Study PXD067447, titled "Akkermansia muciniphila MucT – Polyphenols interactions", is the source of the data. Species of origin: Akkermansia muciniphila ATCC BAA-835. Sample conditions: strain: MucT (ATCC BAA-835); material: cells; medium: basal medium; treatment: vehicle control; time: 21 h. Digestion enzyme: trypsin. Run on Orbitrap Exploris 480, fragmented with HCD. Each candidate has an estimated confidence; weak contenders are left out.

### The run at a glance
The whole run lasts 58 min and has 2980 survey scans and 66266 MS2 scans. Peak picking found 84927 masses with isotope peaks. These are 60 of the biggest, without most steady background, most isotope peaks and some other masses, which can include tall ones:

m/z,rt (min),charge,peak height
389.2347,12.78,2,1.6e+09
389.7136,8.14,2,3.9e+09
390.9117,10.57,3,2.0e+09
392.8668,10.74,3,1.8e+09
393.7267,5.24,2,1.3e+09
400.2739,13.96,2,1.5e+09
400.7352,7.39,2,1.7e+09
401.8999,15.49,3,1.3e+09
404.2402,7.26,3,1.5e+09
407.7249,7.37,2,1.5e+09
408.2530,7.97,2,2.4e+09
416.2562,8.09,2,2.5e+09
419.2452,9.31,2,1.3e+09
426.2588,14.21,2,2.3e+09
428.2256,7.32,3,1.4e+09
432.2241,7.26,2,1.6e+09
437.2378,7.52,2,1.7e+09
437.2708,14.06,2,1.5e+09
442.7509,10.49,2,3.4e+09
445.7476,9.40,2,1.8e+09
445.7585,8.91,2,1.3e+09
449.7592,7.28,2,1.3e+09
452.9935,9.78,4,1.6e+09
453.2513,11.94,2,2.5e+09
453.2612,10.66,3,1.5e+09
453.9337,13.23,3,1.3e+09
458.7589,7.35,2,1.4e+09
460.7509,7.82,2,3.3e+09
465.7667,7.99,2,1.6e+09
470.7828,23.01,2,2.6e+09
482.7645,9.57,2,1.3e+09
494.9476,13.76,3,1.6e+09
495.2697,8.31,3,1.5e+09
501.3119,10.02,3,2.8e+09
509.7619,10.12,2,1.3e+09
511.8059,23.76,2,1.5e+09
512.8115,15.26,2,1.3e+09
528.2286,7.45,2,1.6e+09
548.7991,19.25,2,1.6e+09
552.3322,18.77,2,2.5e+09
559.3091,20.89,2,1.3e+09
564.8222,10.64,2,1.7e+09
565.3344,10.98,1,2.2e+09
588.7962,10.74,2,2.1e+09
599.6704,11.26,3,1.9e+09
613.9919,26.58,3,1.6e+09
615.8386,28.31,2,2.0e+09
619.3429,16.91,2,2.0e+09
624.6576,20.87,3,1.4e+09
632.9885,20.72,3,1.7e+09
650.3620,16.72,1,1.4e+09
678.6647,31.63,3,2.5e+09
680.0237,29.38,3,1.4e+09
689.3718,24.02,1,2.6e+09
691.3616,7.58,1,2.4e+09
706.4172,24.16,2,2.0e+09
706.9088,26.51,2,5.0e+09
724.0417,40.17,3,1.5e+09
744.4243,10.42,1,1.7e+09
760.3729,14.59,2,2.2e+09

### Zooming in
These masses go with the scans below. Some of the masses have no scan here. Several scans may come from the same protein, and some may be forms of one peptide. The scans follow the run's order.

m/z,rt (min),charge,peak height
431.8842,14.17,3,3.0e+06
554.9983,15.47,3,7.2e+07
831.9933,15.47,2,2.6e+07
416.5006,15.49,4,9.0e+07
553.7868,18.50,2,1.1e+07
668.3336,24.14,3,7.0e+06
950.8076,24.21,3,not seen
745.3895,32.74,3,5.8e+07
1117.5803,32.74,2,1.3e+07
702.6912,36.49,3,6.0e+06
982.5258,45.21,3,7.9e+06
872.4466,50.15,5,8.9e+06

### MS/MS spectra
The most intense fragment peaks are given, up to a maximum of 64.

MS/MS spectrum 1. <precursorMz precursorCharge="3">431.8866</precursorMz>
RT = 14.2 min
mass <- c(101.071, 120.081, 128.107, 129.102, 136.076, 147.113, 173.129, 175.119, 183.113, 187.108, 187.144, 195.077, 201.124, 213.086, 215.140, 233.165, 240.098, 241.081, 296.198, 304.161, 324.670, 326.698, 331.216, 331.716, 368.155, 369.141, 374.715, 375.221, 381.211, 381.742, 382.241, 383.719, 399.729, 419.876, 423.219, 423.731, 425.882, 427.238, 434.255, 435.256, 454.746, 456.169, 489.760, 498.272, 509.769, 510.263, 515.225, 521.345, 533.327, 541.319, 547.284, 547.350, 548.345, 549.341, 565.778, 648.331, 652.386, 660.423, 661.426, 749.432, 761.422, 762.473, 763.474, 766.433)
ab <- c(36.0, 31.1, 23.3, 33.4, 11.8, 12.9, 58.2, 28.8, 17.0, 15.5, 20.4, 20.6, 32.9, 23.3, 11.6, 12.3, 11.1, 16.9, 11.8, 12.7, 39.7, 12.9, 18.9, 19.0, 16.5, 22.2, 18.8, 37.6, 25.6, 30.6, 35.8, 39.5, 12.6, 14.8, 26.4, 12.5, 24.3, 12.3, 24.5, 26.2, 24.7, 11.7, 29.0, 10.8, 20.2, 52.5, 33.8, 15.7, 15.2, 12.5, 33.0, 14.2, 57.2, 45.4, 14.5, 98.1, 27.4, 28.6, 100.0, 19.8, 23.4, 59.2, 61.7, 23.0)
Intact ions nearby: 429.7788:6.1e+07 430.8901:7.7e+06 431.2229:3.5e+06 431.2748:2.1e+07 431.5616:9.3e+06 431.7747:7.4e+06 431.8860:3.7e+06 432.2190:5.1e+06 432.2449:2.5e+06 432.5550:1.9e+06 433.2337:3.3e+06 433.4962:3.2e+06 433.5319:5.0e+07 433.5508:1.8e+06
Interpretation: QEQFLTDKER
Confidence: firm
Ion assignments: 175.119 [y_1 +R], 304.161 [y_2 +E], 547.284 [y_4 +DK], 648.331 [y_5 +T], 324.670 [y_5^2], 761.422 [y_6 +L], 381.211 [y_6^2], 454.746 [y_7^2 +F], 509.769 [y_8-18^2], 510.263 [y_8-17^2], 240.098 [b_2-18], 241.081 [b_2-17], 368.155 [b_3-18], 369.141 [b_3-17], 515.225 [b_4-18], 101.071 [a_1], 425.882 [p-18^3], 120.081 [imm(F)]

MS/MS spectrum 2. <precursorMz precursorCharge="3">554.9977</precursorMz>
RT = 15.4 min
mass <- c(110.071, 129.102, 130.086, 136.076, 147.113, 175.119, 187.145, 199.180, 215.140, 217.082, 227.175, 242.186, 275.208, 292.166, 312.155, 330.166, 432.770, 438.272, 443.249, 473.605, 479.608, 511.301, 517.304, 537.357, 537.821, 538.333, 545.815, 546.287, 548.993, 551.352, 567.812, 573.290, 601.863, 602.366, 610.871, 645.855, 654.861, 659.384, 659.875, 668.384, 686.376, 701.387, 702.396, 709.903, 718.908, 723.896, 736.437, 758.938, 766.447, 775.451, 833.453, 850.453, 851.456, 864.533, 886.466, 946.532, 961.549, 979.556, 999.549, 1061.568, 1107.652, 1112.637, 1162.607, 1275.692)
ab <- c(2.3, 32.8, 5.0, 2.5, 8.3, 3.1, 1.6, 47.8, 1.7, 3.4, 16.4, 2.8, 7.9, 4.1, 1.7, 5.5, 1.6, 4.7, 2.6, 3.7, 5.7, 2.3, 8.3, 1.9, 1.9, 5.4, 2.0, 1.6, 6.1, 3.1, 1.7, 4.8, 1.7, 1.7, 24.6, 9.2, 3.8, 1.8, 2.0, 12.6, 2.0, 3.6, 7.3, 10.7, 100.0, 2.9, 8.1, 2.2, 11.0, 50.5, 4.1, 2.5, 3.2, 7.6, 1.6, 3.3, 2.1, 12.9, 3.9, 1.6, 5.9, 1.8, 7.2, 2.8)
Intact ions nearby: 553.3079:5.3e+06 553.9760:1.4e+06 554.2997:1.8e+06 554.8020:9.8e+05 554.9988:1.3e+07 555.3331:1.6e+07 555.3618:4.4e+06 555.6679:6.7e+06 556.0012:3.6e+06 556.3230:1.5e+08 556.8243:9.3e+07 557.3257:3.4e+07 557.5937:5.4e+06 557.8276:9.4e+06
Interpretation: ILTDLKDKGQLYKK
Confidence: firm
Ion assignments: 147.113 [y_1 +K], 275.208 [y_2 +K], 438.272 [y_3 +Y], 551.352 [y_4 +L], 736.437 [y_6 +GQ], 864.533 [y_7 +K], 432.770 [y_7^2], 979.556 [y_8 +D], 1107.652 [y_9 +K], 610.871 [y_10^2 +L], 668.384 [y_11^2 +D], 718.908 [y_12^2 +T], 479.608 [y_12^3], 775.451 [y_13^2 +L], 517.304 [y_13^3], 227.175 [b_2 +IL], 443.249 [b_4 +TD], 1112.637 [b_10], 758.938 [b_13^2 +LYK], 129.102 [y_1-18], 130.086 [y_1-17], 961.549 [y_8-18], 545.815 [y_9-17^2], 601.863 [y_10-18^2], 659.384 [y_11-18^2], 659.875 [y_11-17^2], 709.903 [y_12-18^2], 766.447 [y_13-18^2], 686.376 [b_12-17^2], 199.180 [a_2], 548.993 [p-18^3], 187.145 [internal LT-28], 215.140 [internal LT], 217.082 [internal TD], 242.186 [internal LK], 292.166 [internal YK], 312.155 [internal LTD-18], 330.166 [internal LTD], 136.076 [imm(Y)], 602.366 [y_10-18^2 iso1]

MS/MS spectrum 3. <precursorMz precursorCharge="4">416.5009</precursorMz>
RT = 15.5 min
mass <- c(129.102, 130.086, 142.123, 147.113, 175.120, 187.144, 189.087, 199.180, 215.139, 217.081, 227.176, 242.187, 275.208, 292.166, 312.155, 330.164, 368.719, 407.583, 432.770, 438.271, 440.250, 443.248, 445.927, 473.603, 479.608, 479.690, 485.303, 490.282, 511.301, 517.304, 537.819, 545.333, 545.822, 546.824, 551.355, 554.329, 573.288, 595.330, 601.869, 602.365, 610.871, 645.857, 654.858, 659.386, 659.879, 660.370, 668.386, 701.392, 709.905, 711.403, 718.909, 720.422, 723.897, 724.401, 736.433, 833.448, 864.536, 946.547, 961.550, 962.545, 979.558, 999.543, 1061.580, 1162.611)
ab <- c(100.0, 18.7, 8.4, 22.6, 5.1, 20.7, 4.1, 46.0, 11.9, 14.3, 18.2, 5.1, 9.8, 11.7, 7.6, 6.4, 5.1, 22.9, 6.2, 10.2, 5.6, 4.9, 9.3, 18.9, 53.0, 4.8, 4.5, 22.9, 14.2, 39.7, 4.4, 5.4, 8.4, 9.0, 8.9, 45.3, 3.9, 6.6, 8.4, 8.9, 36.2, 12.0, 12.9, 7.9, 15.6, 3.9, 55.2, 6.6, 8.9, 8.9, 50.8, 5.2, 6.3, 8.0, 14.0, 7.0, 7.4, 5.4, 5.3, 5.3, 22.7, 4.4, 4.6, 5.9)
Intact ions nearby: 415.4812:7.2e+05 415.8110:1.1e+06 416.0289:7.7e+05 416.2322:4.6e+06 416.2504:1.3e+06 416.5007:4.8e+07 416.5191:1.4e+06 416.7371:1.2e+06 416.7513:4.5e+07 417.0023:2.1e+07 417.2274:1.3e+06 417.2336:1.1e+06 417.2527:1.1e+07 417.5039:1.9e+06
Same neutral mass as scan 2, at another charge and at about the same time. Shared peaks include that scan's y_7, y_7^2, y_8, y_10^2, y_11^2, y_12^2, y_12^3 and y_13^3.
Interpretation: ILTDLKDKGQLYKK
Confidence: firm
Ion assignments: 147.113 [y_1 +K], 275.208 [y_2 +K], 438.271 [y_3 +Y], 551.355 [y_4 +L], 736.433 [y_6 +GQ], 368.719 [y_6^2], 864.536 [y_7 +K], 432.770 [y_7^2], 979.558 [y_8 +D], 490.282 [y_8^2], 554.329 [y_9^2 +K], 610.871 [y_10^2 +L], 407.583 [y_10^3], 668.386 [y_11^2 +D], 445.927 [y_11^3], 718.909 [y_12^2 +T], 479.608 [y_12^3], 517.304 [y_13^3 +L], 227.176 [b_2 +IL], 443.248 [b_4 +TD], 129.102 [y_1-18], 130.086 [y_1-17], 961.550 [y_8-18], 545.822 [y_9-17^2], 601.869 [y_10-18^2], 659.386 [y_11-18^2], 659.879 [y_11-17^2], 709.905 [y_12-18^2], 199.180 [a_2], 187.144 [internal LT-28], 189.087 [internal TD-28], 215.139 [internal LT], 217.081 [internal TD], 242.187 [internal LK], 292.166 [internal YK], 312.155 [internal LTD-18], 330.164 [internal LTD], 602.365 [y_10-18^2 iso1], 962.545 [y_8-18 iso1]

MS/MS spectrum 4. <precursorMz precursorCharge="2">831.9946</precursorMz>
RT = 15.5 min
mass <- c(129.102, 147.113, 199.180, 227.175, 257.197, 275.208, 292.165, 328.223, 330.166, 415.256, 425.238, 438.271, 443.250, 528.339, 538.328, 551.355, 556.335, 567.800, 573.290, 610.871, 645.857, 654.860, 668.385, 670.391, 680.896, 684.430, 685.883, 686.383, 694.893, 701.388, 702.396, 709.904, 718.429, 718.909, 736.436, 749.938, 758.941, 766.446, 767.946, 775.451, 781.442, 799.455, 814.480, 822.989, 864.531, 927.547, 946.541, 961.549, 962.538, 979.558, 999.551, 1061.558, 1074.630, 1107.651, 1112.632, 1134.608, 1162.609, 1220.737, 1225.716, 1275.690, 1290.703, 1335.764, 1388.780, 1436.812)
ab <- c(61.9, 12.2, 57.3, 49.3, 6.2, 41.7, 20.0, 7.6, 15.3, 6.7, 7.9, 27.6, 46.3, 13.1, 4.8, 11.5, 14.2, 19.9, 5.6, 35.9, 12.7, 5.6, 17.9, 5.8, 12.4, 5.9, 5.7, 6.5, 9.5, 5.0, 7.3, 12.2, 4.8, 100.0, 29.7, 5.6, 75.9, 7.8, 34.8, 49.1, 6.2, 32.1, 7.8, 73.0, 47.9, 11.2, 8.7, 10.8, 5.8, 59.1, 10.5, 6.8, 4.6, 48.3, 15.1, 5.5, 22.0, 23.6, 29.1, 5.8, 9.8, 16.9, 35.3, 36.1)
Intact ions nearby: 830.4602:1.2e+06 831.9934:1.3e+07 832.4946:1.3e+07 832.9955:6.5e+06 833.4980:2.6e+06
The same neutral mass as scan 3, in a different charge state and at about the same time. Shared peaks include that scan's y_3, y_4, y_6, y_7, y_8, y_10^2, y_11^2 and y_12^2.
Interpretation: ILTDLKDKGQLYKK
Confidence: firm
Ion assignments: 147.113 [y_1 +K], 275.208 [y_2 +K], 438.271 [y_3 +Y], 551.355 [y_4 +L], 736.436 [y_6 +GQ], 864.531 [y_7 +K], 979.558 [y_8 +D], 1107.651 [y_9 +K], 1220.737 [y_10 +L], 610.871 [y_10^2], 1335.764 [y_11 +D], 668.385 [y_11^2], 1436.812 [y_12 +T], 718.909 [y_12^2], 775.451 [y_13^2 +L], 227.175 [b_2 +IL], 328.223 [b_3 +T], 443.250 [b_4 +D], 556.335 [b_5 +L], 684.430 [b_6 +K], 799.455 [b_7 +D], 927.547 [b_8 +K], 1112.632 [b_10 +GQ], 1225.716 [b_11 +L], 1388.780 [b_12 +Y], 694.893 [b_12^2], 758.941 [b_13^2 +K], 129.102 [y_1-18], 257.197 [y_2-18], 961.549 [y_8-18], 962.538 [y_8-17], 709.904 [y_12-18^2], 766.446 [y_13-18^2], 425.238 [b_4-18], 538.328 [b_5-18], 781.442 [b_7-18], 685.883 [b_12-18^2], 686.383 [b_12-17^2], 749.938 [b_13-18^2], 199.180 [a_2], 415.256 [a_4], 528.339 [a_5], 822.989 [p-18^2], 292.165 [internal YK], 330.166 [internal LTD]

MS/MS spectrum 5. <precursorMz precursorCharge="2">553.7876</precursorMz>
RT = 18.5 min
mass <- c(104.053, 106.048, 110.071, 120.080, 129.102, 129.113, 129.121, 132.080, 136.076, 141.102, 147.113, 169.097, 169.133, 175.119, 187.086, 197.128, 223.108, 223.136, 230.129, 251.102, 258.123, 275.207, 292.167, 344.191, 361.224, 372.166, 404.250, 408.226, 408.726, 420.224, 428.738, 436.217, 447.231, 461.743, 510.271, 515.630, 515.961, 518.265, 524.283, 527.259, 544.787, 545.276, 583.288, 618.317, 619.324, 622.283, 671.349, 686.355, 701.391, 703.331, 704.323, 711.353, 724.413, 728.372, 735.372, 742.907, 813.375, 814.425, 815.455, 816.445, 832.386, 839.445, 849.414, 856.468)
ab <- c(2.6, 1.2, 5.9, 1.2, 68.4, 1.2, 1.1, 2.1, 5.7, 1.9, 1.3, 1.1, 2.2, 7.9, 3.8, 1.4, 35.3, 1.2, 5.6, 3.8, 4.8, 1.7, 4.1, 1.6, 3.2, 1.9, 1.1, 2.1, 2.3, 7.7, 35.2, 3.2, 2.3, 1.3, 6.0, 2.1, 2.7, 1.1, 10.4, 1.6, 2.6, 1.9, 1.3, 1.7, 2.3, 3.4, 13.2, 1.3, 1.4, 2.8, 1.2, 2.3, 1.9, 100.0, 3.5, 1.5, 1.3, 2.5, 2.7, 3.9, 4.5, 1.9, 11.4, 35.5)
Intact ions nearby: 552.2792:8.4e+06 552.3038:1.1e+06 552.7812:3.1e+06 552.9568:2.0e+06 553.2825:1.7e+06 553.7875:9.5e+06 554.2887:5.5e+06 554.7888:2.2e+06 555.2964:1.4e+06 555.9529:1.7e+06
Interpretation: SYKGFYSVR
Confidence: firm
Ion assignments: 175.119 [y_1 +R], 524.283 [y_4 +YSV], 671.349 [y_5 +F], 728.372 [y_6 +G], 856.468 [y_7 +K], 428.738 [y_7^2], 510.271 [y_8^2 +Y], 251.102 [b_2 +SY], 436.217 [b_4 +KG], 583.288 [b_5 +F], 344.191 [y_3-17], 711.353 [y_6-17], 839.445 [y_7-17], 420.224 [y_7-17^2], 223.108 [a_2], 408.226 [a_4], 545.276 [p-17^2], 292.167 [internal YK], 120.080 [imm(F)], 129.113 [imm(R)], 136.076 [imm(Y)]

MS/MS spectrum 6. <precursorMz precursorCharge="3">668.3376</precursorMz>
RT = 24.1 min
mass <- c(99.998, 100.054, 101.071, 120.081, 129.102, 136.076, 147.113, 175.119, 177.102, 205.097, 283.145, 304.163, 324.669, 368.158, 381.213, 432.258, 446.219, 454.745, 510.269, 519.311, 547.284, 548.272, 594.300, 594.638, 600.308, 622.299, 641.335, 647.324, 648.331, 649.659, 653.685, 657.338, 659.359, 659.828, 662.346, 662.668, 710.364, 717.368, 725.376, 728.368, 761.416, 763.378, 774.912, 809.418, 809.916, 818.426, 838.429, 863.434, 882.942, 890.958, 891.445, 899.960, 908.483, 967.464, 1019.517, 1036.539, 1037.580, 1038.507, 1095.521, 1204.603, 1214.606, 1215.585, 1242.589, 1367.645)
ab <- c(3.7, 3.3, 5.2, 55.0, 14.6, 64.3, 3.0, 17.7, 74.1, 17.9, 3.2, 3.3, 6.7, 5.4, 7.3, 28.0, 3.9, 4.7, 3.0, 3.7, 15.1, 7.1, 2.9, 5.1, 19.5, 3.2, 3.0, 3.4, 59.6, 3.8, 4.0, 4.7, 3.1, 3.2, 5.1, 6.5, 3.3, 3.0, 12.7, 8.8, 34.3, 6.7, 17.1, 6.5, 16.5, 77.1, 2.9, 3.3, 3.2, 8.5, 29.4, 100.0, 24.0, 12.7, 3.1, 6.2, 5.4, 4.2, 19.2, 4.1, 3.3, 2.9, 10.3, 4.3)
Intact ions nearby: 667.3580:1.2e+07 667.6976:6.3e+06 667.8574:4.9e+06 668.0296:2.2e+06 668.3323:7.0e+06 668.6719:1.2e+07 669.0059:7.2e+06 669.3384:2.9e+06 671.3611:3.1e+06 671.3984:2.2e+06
Compared with scan 1, this peptide measures about 709.35 Da heavier. Recurring here: that scan's y_1, y_2, y_4, y_5, y_5^2, y_6, y_6^2 and y_7^2.
Interpretation: GFYSVRQEQFLTDKER
Confidence: firm
Ion assignments: 175.119 [y_1 +R], 304.163 [y_2 +E], 432.258 [y_3 +K], 547.284 [y_4 +D], 648.331 [y_5 +T], 324.669 [y_5^2], 761.416 [y_6 +L], 381.213 [y_6^2], 908.483 [y_7 +F], 454.745 [y_7^2], 1036.539 [y_8 +Q], 647.324 [y_10^2 +QE], 725.376 [y_11^2 +R], 774.912 [y_12^2 +V], 818.426 [y_13^2 +S], 899.960 [y_14^2 +Y], 600.308 [y_14^3], 205.097 [b_2 +GF], 368.158 [b_3 +Y], 710.364 [b_6 +SVR], 838.429 [b_7 +Q], 967.464 [b_8 +E], 1095.521 [b_9 +Q], 1242.589 [b_10 +F], 1019.517 [y_8-17], 809.418 [y_13-18^2], 809.916 [y_13-17^2], 890.958 [y_14-18^2], 177.102 [a_2], 662.668 [p-17^3], 101.071 [imm(Q)], 120.081 [imm(F)], 136.076 [imm(Y)]

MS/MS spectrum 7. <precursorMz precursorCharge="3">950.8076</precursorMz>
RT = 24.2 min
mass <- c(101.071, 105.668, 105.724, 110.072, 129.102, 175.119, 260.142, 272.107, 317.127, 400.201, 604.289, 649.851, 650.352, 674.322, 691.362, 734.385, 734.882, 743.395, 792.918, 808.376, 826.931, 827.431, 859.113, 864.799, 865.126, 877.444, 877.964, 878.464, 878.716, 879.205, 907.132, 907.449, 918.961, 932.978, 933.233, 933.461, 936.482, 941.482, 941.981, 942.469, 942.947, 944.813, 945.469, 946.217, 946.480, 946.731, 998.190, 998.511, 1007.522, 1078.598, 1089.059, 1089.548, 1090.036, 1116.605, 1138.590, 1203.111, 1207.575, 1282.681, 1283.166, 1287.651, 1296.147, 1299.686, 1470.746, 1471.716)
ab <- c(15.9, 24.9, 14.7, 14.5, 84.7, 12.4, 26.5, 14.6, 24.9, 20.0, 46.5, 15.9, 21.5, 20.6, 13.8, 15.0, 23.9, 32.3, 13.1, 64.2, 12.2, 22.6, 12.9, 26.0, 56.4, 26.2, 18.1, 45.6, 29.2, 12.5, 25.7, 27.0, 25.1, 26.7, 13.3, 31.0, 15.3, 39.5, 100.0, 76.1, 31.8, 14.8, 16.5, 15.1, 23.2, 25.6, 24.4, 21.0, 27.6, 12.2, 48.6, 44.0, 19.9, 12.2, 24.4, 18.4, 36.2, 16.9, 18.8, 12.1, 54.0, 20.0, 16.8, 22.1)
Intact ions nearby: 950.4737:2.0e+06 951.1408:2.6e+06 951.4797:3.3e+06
Interpretation: MKGEEVYFLTGVDQHGQKVQQTAEK
Confidence: good
Ion assignments: 1116.605 [y_10], 691.362 [y_12^2 +QH], 826.931 [y_15^2 +GVD], 877.444 [y_16^2 +T], 1007.522 [y_18^2 +FL], 1089.059 [y_19^2 +Y], 1138.590 [y_20^2 +V], 1203.111 [y_21^2 +E], 1296.147 [y_23^2 +GE], 907.132 [y_24^3 +K], 260.142 [b_2 +MK], 674.322 [b_6], 129.102 [y_1-18], 998.511 [y_18-18^2], 1287.651 [y_23-17^2], 944.813 [p-18^3], 101.071 [imm(Q)], 110.072 [imm(H)], 827.431 [y_15^2 iso1]

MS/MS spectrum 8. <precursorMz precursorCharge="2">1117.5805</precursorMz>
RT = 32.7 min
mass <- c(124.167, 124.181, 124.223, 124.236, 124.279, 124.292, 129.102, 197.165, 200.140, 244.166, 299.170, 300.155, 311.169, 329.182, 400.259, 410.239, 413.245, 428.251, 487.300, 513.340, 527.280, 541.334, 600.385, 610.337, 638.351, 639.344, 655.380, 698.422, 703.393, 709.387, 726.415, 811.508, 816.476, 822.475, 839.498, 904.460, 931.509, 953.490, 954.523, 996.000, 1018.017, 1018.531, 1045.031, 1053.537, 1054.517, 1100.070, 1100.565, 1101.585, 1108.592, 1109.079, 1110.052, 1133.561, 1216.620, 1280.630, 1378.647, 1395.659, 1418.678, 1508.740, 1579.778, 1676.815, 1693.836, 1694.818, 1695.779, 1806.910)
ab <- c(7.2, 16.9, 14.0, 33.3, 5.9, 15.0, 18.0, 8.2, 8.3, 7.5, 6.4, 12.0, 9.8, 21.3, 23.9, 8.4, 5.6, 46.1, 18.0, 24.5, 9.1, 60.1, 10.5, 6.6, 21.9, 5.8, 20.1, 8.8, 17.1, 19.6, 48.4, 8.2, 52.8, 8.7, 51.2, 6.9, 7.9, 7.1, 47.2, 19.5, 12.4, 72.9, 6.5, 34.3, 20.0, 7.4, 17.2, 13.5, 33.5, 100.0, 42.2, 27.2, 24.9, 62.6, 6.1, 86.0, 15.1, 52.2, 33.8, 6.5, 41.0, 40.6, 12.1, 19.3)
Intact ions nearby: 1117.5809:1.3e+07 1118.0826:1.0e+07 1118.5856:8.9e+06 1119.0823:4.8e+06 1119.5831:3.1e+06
Interpretation: KAEVLNAIDFDSDLCISRPK
Confidence: firm
Ion assignments: 244.166 [y_2 +PK], 487.300 [y_4 +SR], 600.385 [y_5 +I], 703.393 [y_6 +C], 816.476 [y_7 +L], 931.509 [y_8 +D], 1018.531 [y_9 +S], 1133.561 [y_10 +D], 1280.630 [y_11 +F], 1395.659 [y_12 +D], 1508.740 [y_13 +I], 1579.778 [y_14 +A], 1693.836 [y_15 +N], 1806.910 [y_16 +L], 953.490 [y_17^2 +V], 1018.017 [y_18^2 +E], 1053.537 [y_19^2 +A], 200.140 [b_2 +KA], 329.182 [b_3 +E], 428.251 [b_4 +V], 541.334 [b_5 +L], 655.380 [b_6 +N], 726.415 [b_7 +A], 839.498 [b_8 +I], 954.523 [b_9 +D], 1101.585 [b_10 +F], 1216.620 [b_11 +D], 1418.678 [b_13 +SD], 996.000 [b_18^2], 129.102 [y_1-18], 311.169 [b_3-18], 410.239 [b_4-18], 638.351 [b_6-17], 709.387 [b_7-17], 822.475 [b_8-17], 400.259 [a_4], 513.340 [a_5], 698.422 [a_7], 811.508 [a_8], 299.170 [internal LNA], 300.155 [internal AEV]

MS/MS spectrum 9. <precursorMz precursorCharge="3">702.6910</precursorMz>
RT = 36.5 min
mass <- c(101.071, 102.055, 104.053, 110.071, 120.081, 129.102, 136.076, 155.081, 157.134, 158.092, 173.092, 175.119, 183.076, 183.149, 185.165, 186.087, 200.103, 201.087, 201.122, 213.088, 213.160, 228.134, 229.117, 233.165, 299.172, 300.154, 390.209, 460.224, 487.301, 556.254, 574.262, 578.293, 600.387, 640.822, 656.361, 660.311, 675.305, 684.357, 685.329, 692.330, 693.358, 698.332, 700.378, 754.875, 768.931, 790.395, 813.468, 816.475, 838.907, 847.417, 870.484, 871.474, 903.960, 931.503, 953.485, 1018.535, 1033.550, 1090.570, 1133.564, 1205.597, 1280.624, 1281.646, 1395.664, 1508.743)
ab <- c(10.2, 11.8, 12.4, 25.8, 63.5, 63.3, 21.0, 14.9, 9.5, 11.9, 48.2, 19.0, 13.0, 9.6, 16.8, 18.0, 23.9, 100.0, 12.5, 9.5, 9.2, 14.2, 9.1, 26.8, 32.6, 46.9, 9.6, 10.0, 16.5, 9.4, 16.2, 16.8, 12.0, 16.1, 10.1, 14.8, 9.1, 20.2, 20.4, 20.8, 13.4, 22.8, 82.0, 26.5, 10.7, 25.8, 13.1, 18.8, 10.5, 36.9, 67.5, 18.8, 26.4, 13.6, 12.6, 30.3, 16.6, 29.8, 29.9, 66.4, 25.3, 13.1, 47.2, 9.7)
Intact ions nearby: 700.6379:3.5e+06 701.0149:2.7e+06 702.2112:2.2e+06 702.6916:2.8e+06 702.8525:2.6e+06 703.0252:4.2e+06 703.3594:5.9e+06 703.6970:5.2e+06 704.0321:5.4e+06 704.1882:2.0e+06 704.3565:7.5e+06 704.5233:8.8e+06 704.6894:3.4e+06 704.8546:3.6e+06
Compared with scan 8, this peptide measures about 128.10 Da lighter. Recurring here: scan 8's y_7, y_8, y_9, y_10, y_11, y_12, y_13 and y_17^2. Moved by the same mass: scan 8's b_3 to 201.087 (b_2 here), b_4 to 300.154 (b_3 here).
Interpretation: AEVLNAIDFDSDLCISRPK
Confidence: firm
Ion assignments: 487.301 [y_4], 600.387 [y_5 +I], 816.475 [y_7 +LC], 931.503 [y_8 +D], 1018.535 [y_9 +S], 1133.564 [y_10 +D], 1280.624 [y_11 +F], 640.822 [y_11^2], 1395.664 [y_12 +D], 698.332 [y_12^2], 1508.743 [y_13 +I], 754.875 [y_13^2], 790.395 [y_14^2 +A], 847.417 [y_15^2 +N], 903.960 [y_16^2 +L], 953.485 [y_17^2 +V], 201.087 [b_2 +AE], 300.154 [b_3 +V], 129.102 [y_1-18], 838.907 [y_15-17^2], 183.076 [b_2-18], 173.092 [a_2], 158.092 [internal NA-28], 185.165 [internal VL-28], 186.087 [internal NA], 201.122 [internal IS], 213.160 [internal VL], 228.134 [internal LN], 229.117 [internal EV], 299.172 [internal LNA], 102.055 [imm(E)], 120.081 [imm(F)]

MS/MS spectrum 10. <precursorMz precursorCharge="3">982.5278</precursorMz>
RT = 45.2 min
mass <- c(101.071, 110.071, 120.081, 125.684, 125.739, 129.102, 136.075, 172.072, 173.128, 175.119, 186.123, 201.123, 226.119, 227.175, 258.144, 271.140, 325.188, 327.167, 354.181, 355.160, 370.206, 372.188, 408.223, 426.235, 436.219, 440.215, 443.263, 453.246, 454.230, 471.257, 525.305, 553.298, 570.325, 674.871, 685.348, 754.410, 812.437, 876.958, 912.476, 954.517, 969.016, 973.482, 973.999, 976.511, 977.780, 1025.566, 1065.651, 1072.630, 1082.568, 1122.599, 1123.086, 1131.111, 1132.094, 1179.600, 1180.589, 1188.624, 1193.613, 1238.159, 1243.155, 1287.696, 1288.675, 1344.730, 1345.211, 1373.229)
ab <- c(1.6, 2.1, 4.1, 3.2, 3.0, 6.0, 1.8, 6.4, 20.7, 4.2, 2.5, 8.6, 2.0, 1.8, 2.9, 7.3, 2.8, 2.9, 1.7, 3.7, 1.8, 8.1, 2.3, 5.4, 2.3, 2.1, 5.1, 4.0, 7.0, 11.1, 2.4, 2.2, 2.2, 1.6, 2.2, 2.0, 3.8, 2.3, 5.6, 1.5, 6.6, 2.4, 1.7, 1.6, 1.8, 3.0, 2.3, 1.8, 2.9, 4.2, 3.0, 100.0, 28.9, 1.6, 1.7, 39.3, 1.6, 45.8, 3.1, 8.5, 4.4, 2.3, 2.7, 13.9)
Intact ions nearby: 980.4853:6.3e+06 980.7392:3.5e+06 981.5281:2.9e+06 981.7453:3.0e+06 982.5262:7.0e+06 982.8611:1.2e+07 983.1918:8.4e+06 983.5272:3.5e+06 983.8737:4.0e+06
Interpretation: SIGNVVDPNLLAEQFGPEPVRYYLVR
Confidence: firm
Ion assignments: 175.119 [y_1 +R], 674.871 [y_11^2], 812.437 [y_13^2 +QF], 876.958 [y_14^2 +E], 912.476 [y_15^2 +A], 969.016 [y_16^2 +L], 1025.566 [y_17^2 +L], 1082.568 [y_18^2 +N], 1131.111 [y_19^2 +P], 1188.624 [y_20^2 +D], 1238.159 [y_21^2 +V], 1287.696 [y_22^2 +V], 1344.730 [y_23^2 +N], 1373.229 [y_24^2 +G], 201.123 [b_2 +SI], 258.144 [b_3 +G], 372.188 [b_4 +N], 471.257 [b_5 +V], 570.325 [b_6 +V], 685.348 [b_7 +D], 354.181 [b_4-18], 355.160 [b_4-17], 453.246 [b_5-18], 454.230 [b_5-17], 553.298 [b_6-17], 173.128 [a_2], 443.263 [a_5], 976.511 [p-18^3], 172.072 [internal GN], 227.175 [internal LL], 271.140 [internal GNV], 325.188 [internal PNL], 370.206 [internal GNVV], 440.215 [internal YYL], 101.071 [imm(Q)], 120.081 [imm(F)], 136.075 [imm(Y)]

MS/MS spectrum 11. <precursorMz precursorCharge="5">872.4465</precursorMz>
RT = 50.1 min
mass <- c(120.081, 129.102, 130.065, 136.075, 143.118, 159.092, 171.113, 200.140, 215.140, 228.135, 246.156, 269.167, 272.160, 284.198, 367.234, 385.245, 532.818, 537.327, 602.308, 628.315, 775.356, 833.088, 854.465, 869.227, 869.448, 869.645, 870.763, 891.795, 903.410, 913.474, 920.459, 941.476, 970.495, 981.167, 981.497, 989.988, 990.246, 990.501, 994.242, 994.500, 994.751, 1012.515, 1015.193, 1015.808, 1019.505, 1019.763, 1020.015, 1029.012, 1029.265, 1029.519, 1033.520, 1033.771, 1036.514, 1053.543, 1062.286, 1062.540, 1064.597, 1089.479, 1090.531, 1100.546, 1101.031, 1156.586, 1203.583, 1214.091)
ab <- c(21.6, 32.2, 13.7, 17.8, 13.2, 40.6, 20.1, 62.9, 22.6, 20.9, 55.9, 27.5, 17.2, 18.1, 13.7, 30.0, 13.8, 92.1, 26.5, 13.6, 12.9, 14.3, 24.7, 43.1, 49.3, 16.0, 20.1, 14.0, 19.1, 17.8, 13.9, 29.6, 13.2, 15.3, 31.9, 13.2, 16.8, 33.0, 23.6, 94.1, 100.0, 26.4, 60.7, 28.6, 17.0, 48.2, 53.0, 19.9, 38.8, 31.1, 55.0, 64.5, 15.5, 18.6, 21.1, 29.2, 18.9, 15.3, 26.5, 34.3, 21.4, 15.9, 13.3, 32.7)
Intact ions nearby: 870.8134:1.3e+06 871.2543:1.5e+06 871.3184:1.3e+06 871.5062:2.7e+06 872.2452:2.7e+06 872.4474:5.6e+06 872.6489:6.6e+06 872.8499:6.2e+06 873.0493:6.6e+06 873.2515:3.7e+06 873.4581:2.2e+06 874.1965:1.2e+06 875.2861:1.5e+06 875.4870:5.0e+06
Interpretation: LGITPQEHVNNITGQFLALWDRLGISNDGWASTTDPRHK
Confidence: good
Ion assignments: 537.327 [y_4], 269.167 [y_4^2], 941.476 [y_8], 1012.515 [y_9 +A], 628.315 [y_11^2 +GW], 981.167 [y_26^3], 171.113 [b_2 +LG], 284.198 [b_3 +I], 385.245 [b_4 +T], 602.308 [b_11^2], 129.102 [y_1-18], 994.500 [y_9-18], 367.234 [b_4-18], 143.118 [a_2], 272.160 [internal GIT], 120.081 [imm(F)], 159.092 [imm(W)], 981.497 [y_26^3 iso1]

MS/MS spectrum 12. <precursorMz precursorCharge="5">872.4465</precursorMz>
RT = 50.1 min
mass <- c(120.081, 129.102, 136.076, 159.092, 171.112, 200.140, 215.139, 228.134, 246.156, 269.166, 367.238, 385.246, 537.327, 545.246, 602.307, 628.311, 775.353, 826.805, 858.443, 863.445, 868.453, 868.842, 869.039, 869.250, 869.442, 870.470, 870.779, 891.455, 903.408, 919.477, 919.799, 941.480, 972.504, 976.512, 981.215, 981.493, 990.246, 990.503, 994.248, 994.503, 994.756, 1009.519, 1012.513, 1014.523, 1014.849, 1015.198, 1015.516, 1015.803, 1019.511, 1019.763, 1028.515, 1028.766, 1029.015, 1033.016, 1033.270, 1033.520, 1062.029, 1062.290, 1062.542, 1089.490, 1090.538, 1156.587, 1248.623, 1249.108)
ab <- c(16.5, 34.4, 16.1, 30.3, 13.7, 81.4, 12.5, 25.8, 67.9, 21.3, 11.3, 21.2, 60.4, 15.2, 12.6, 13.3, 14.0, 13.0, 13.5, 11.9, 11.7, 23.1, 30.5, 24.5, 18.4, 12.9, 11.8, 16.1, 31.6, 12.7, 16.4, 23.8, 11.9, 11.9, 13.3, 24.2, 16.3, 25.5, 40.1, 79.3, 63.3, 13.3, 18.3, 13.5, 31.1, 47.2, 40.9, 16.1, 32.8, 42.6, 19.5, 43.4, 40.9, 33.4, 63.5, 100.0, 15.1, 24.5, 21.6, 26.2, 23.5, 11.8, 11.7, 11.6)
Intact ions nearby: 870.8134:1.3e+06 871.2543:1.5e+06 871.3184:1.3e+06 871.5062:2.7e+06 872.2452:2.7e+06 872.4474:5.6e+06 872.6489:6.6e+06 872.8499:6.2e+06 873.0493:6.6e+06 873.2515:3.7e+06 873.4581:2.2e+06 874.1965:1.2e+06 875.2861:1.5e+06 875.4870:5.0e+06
Same precursor as scan 11 and at about the same time. The peaks in common include that scan's b_2, b_4, b_11^2, y_4, y_4^2, y_8, y_9 and y_11^2.
Interpretation: LGITPQEHVNNITGQFLALWDRLGISNDGWASTTDPRHK
Confidence: good
Ion assignments: 537.327 [y_4], 269.166 [y_4^2], 941.480 [y_8], 1012.513 [y_9 +A], 628.311 [y_11^2 +GW], 1248.623 [y_22^2], 919.477 [y_24^3 +FL], 1014.849 [y_27^3 +TGQ], 1090.538 [y_29^3 +NI], 171.112 [b_2 +LG], 385.246 [b_4 +IT], 602.307 [b_11^2], 129.102 [y_1-18], 994.503 [y_9-18], 367.238 [b_4-18], 858.443 [b_8-18], 868.842 [p-18^5], 869.039 [p-17^5], 120.081 [imm(F)], 159.092 [imm(W)]

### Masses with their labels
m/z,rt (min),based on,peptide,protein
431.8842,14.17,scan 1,QEQFLTDKER,Methionine--tRNA ligase (B2UPN4)
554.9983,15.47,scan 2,ILTDLKDKGQLYKK,Methionine--tRNA ligase (B2UPN4)
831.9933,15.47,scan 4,ILTDLKDKGQLYKK,Methionine--tRNA ligase (B2UPN4)
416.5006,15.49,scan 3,ILTDLKDKGQLYKK,Methionine--tRNA ligase (B2UPN4)
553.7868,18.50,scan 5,SYKGFYSVR,Methionine--tRNA ligase (B2UPN4)
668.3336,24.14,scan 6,GFYSVRQEQFLTDKER,Methionine--tRNA ligase (B2UPN4)
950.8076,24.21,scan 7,MKGEEVYFLTGVDQHGQKVQQTAEK,Methionine--tRNA ligase (B2UPN4)
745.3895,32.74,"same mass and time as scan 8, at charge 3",KAEVLNAIDFDSDLCISRPK,Methionine--tRNA ligase (B2UPN4)
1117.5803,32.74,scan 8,KAEVLNAIDFDSDLCISRPK,Methionine--tRNA ligase (B2UPN4)
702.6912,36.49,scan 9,AEVLNAIDFDSDLCISRPK,Methionine--tRNA ligase (B2UPN4)
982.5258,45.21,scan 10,SIGNVVDPNLLAEQFGPEPVRYYLVR,Methionine--tRNA ligase (B2UPN4)
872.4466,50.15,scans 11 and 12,LGITPQEHVNNITGQFLALWDRLGISNDGWASTTDPRHK,Methionine--tRNA ligase (B2UPN4)

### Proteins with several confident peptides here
- Scans 1, 2, 3, 4, 5, 6, 7, 8, 9, 10, 11 and 12: 9 peptides of Methionine--tRNA ligase (Amuc_2103, B2UPN4). These scans cover residues 50-113, 119-151, 200-219 and 320-345 of its 550 residues.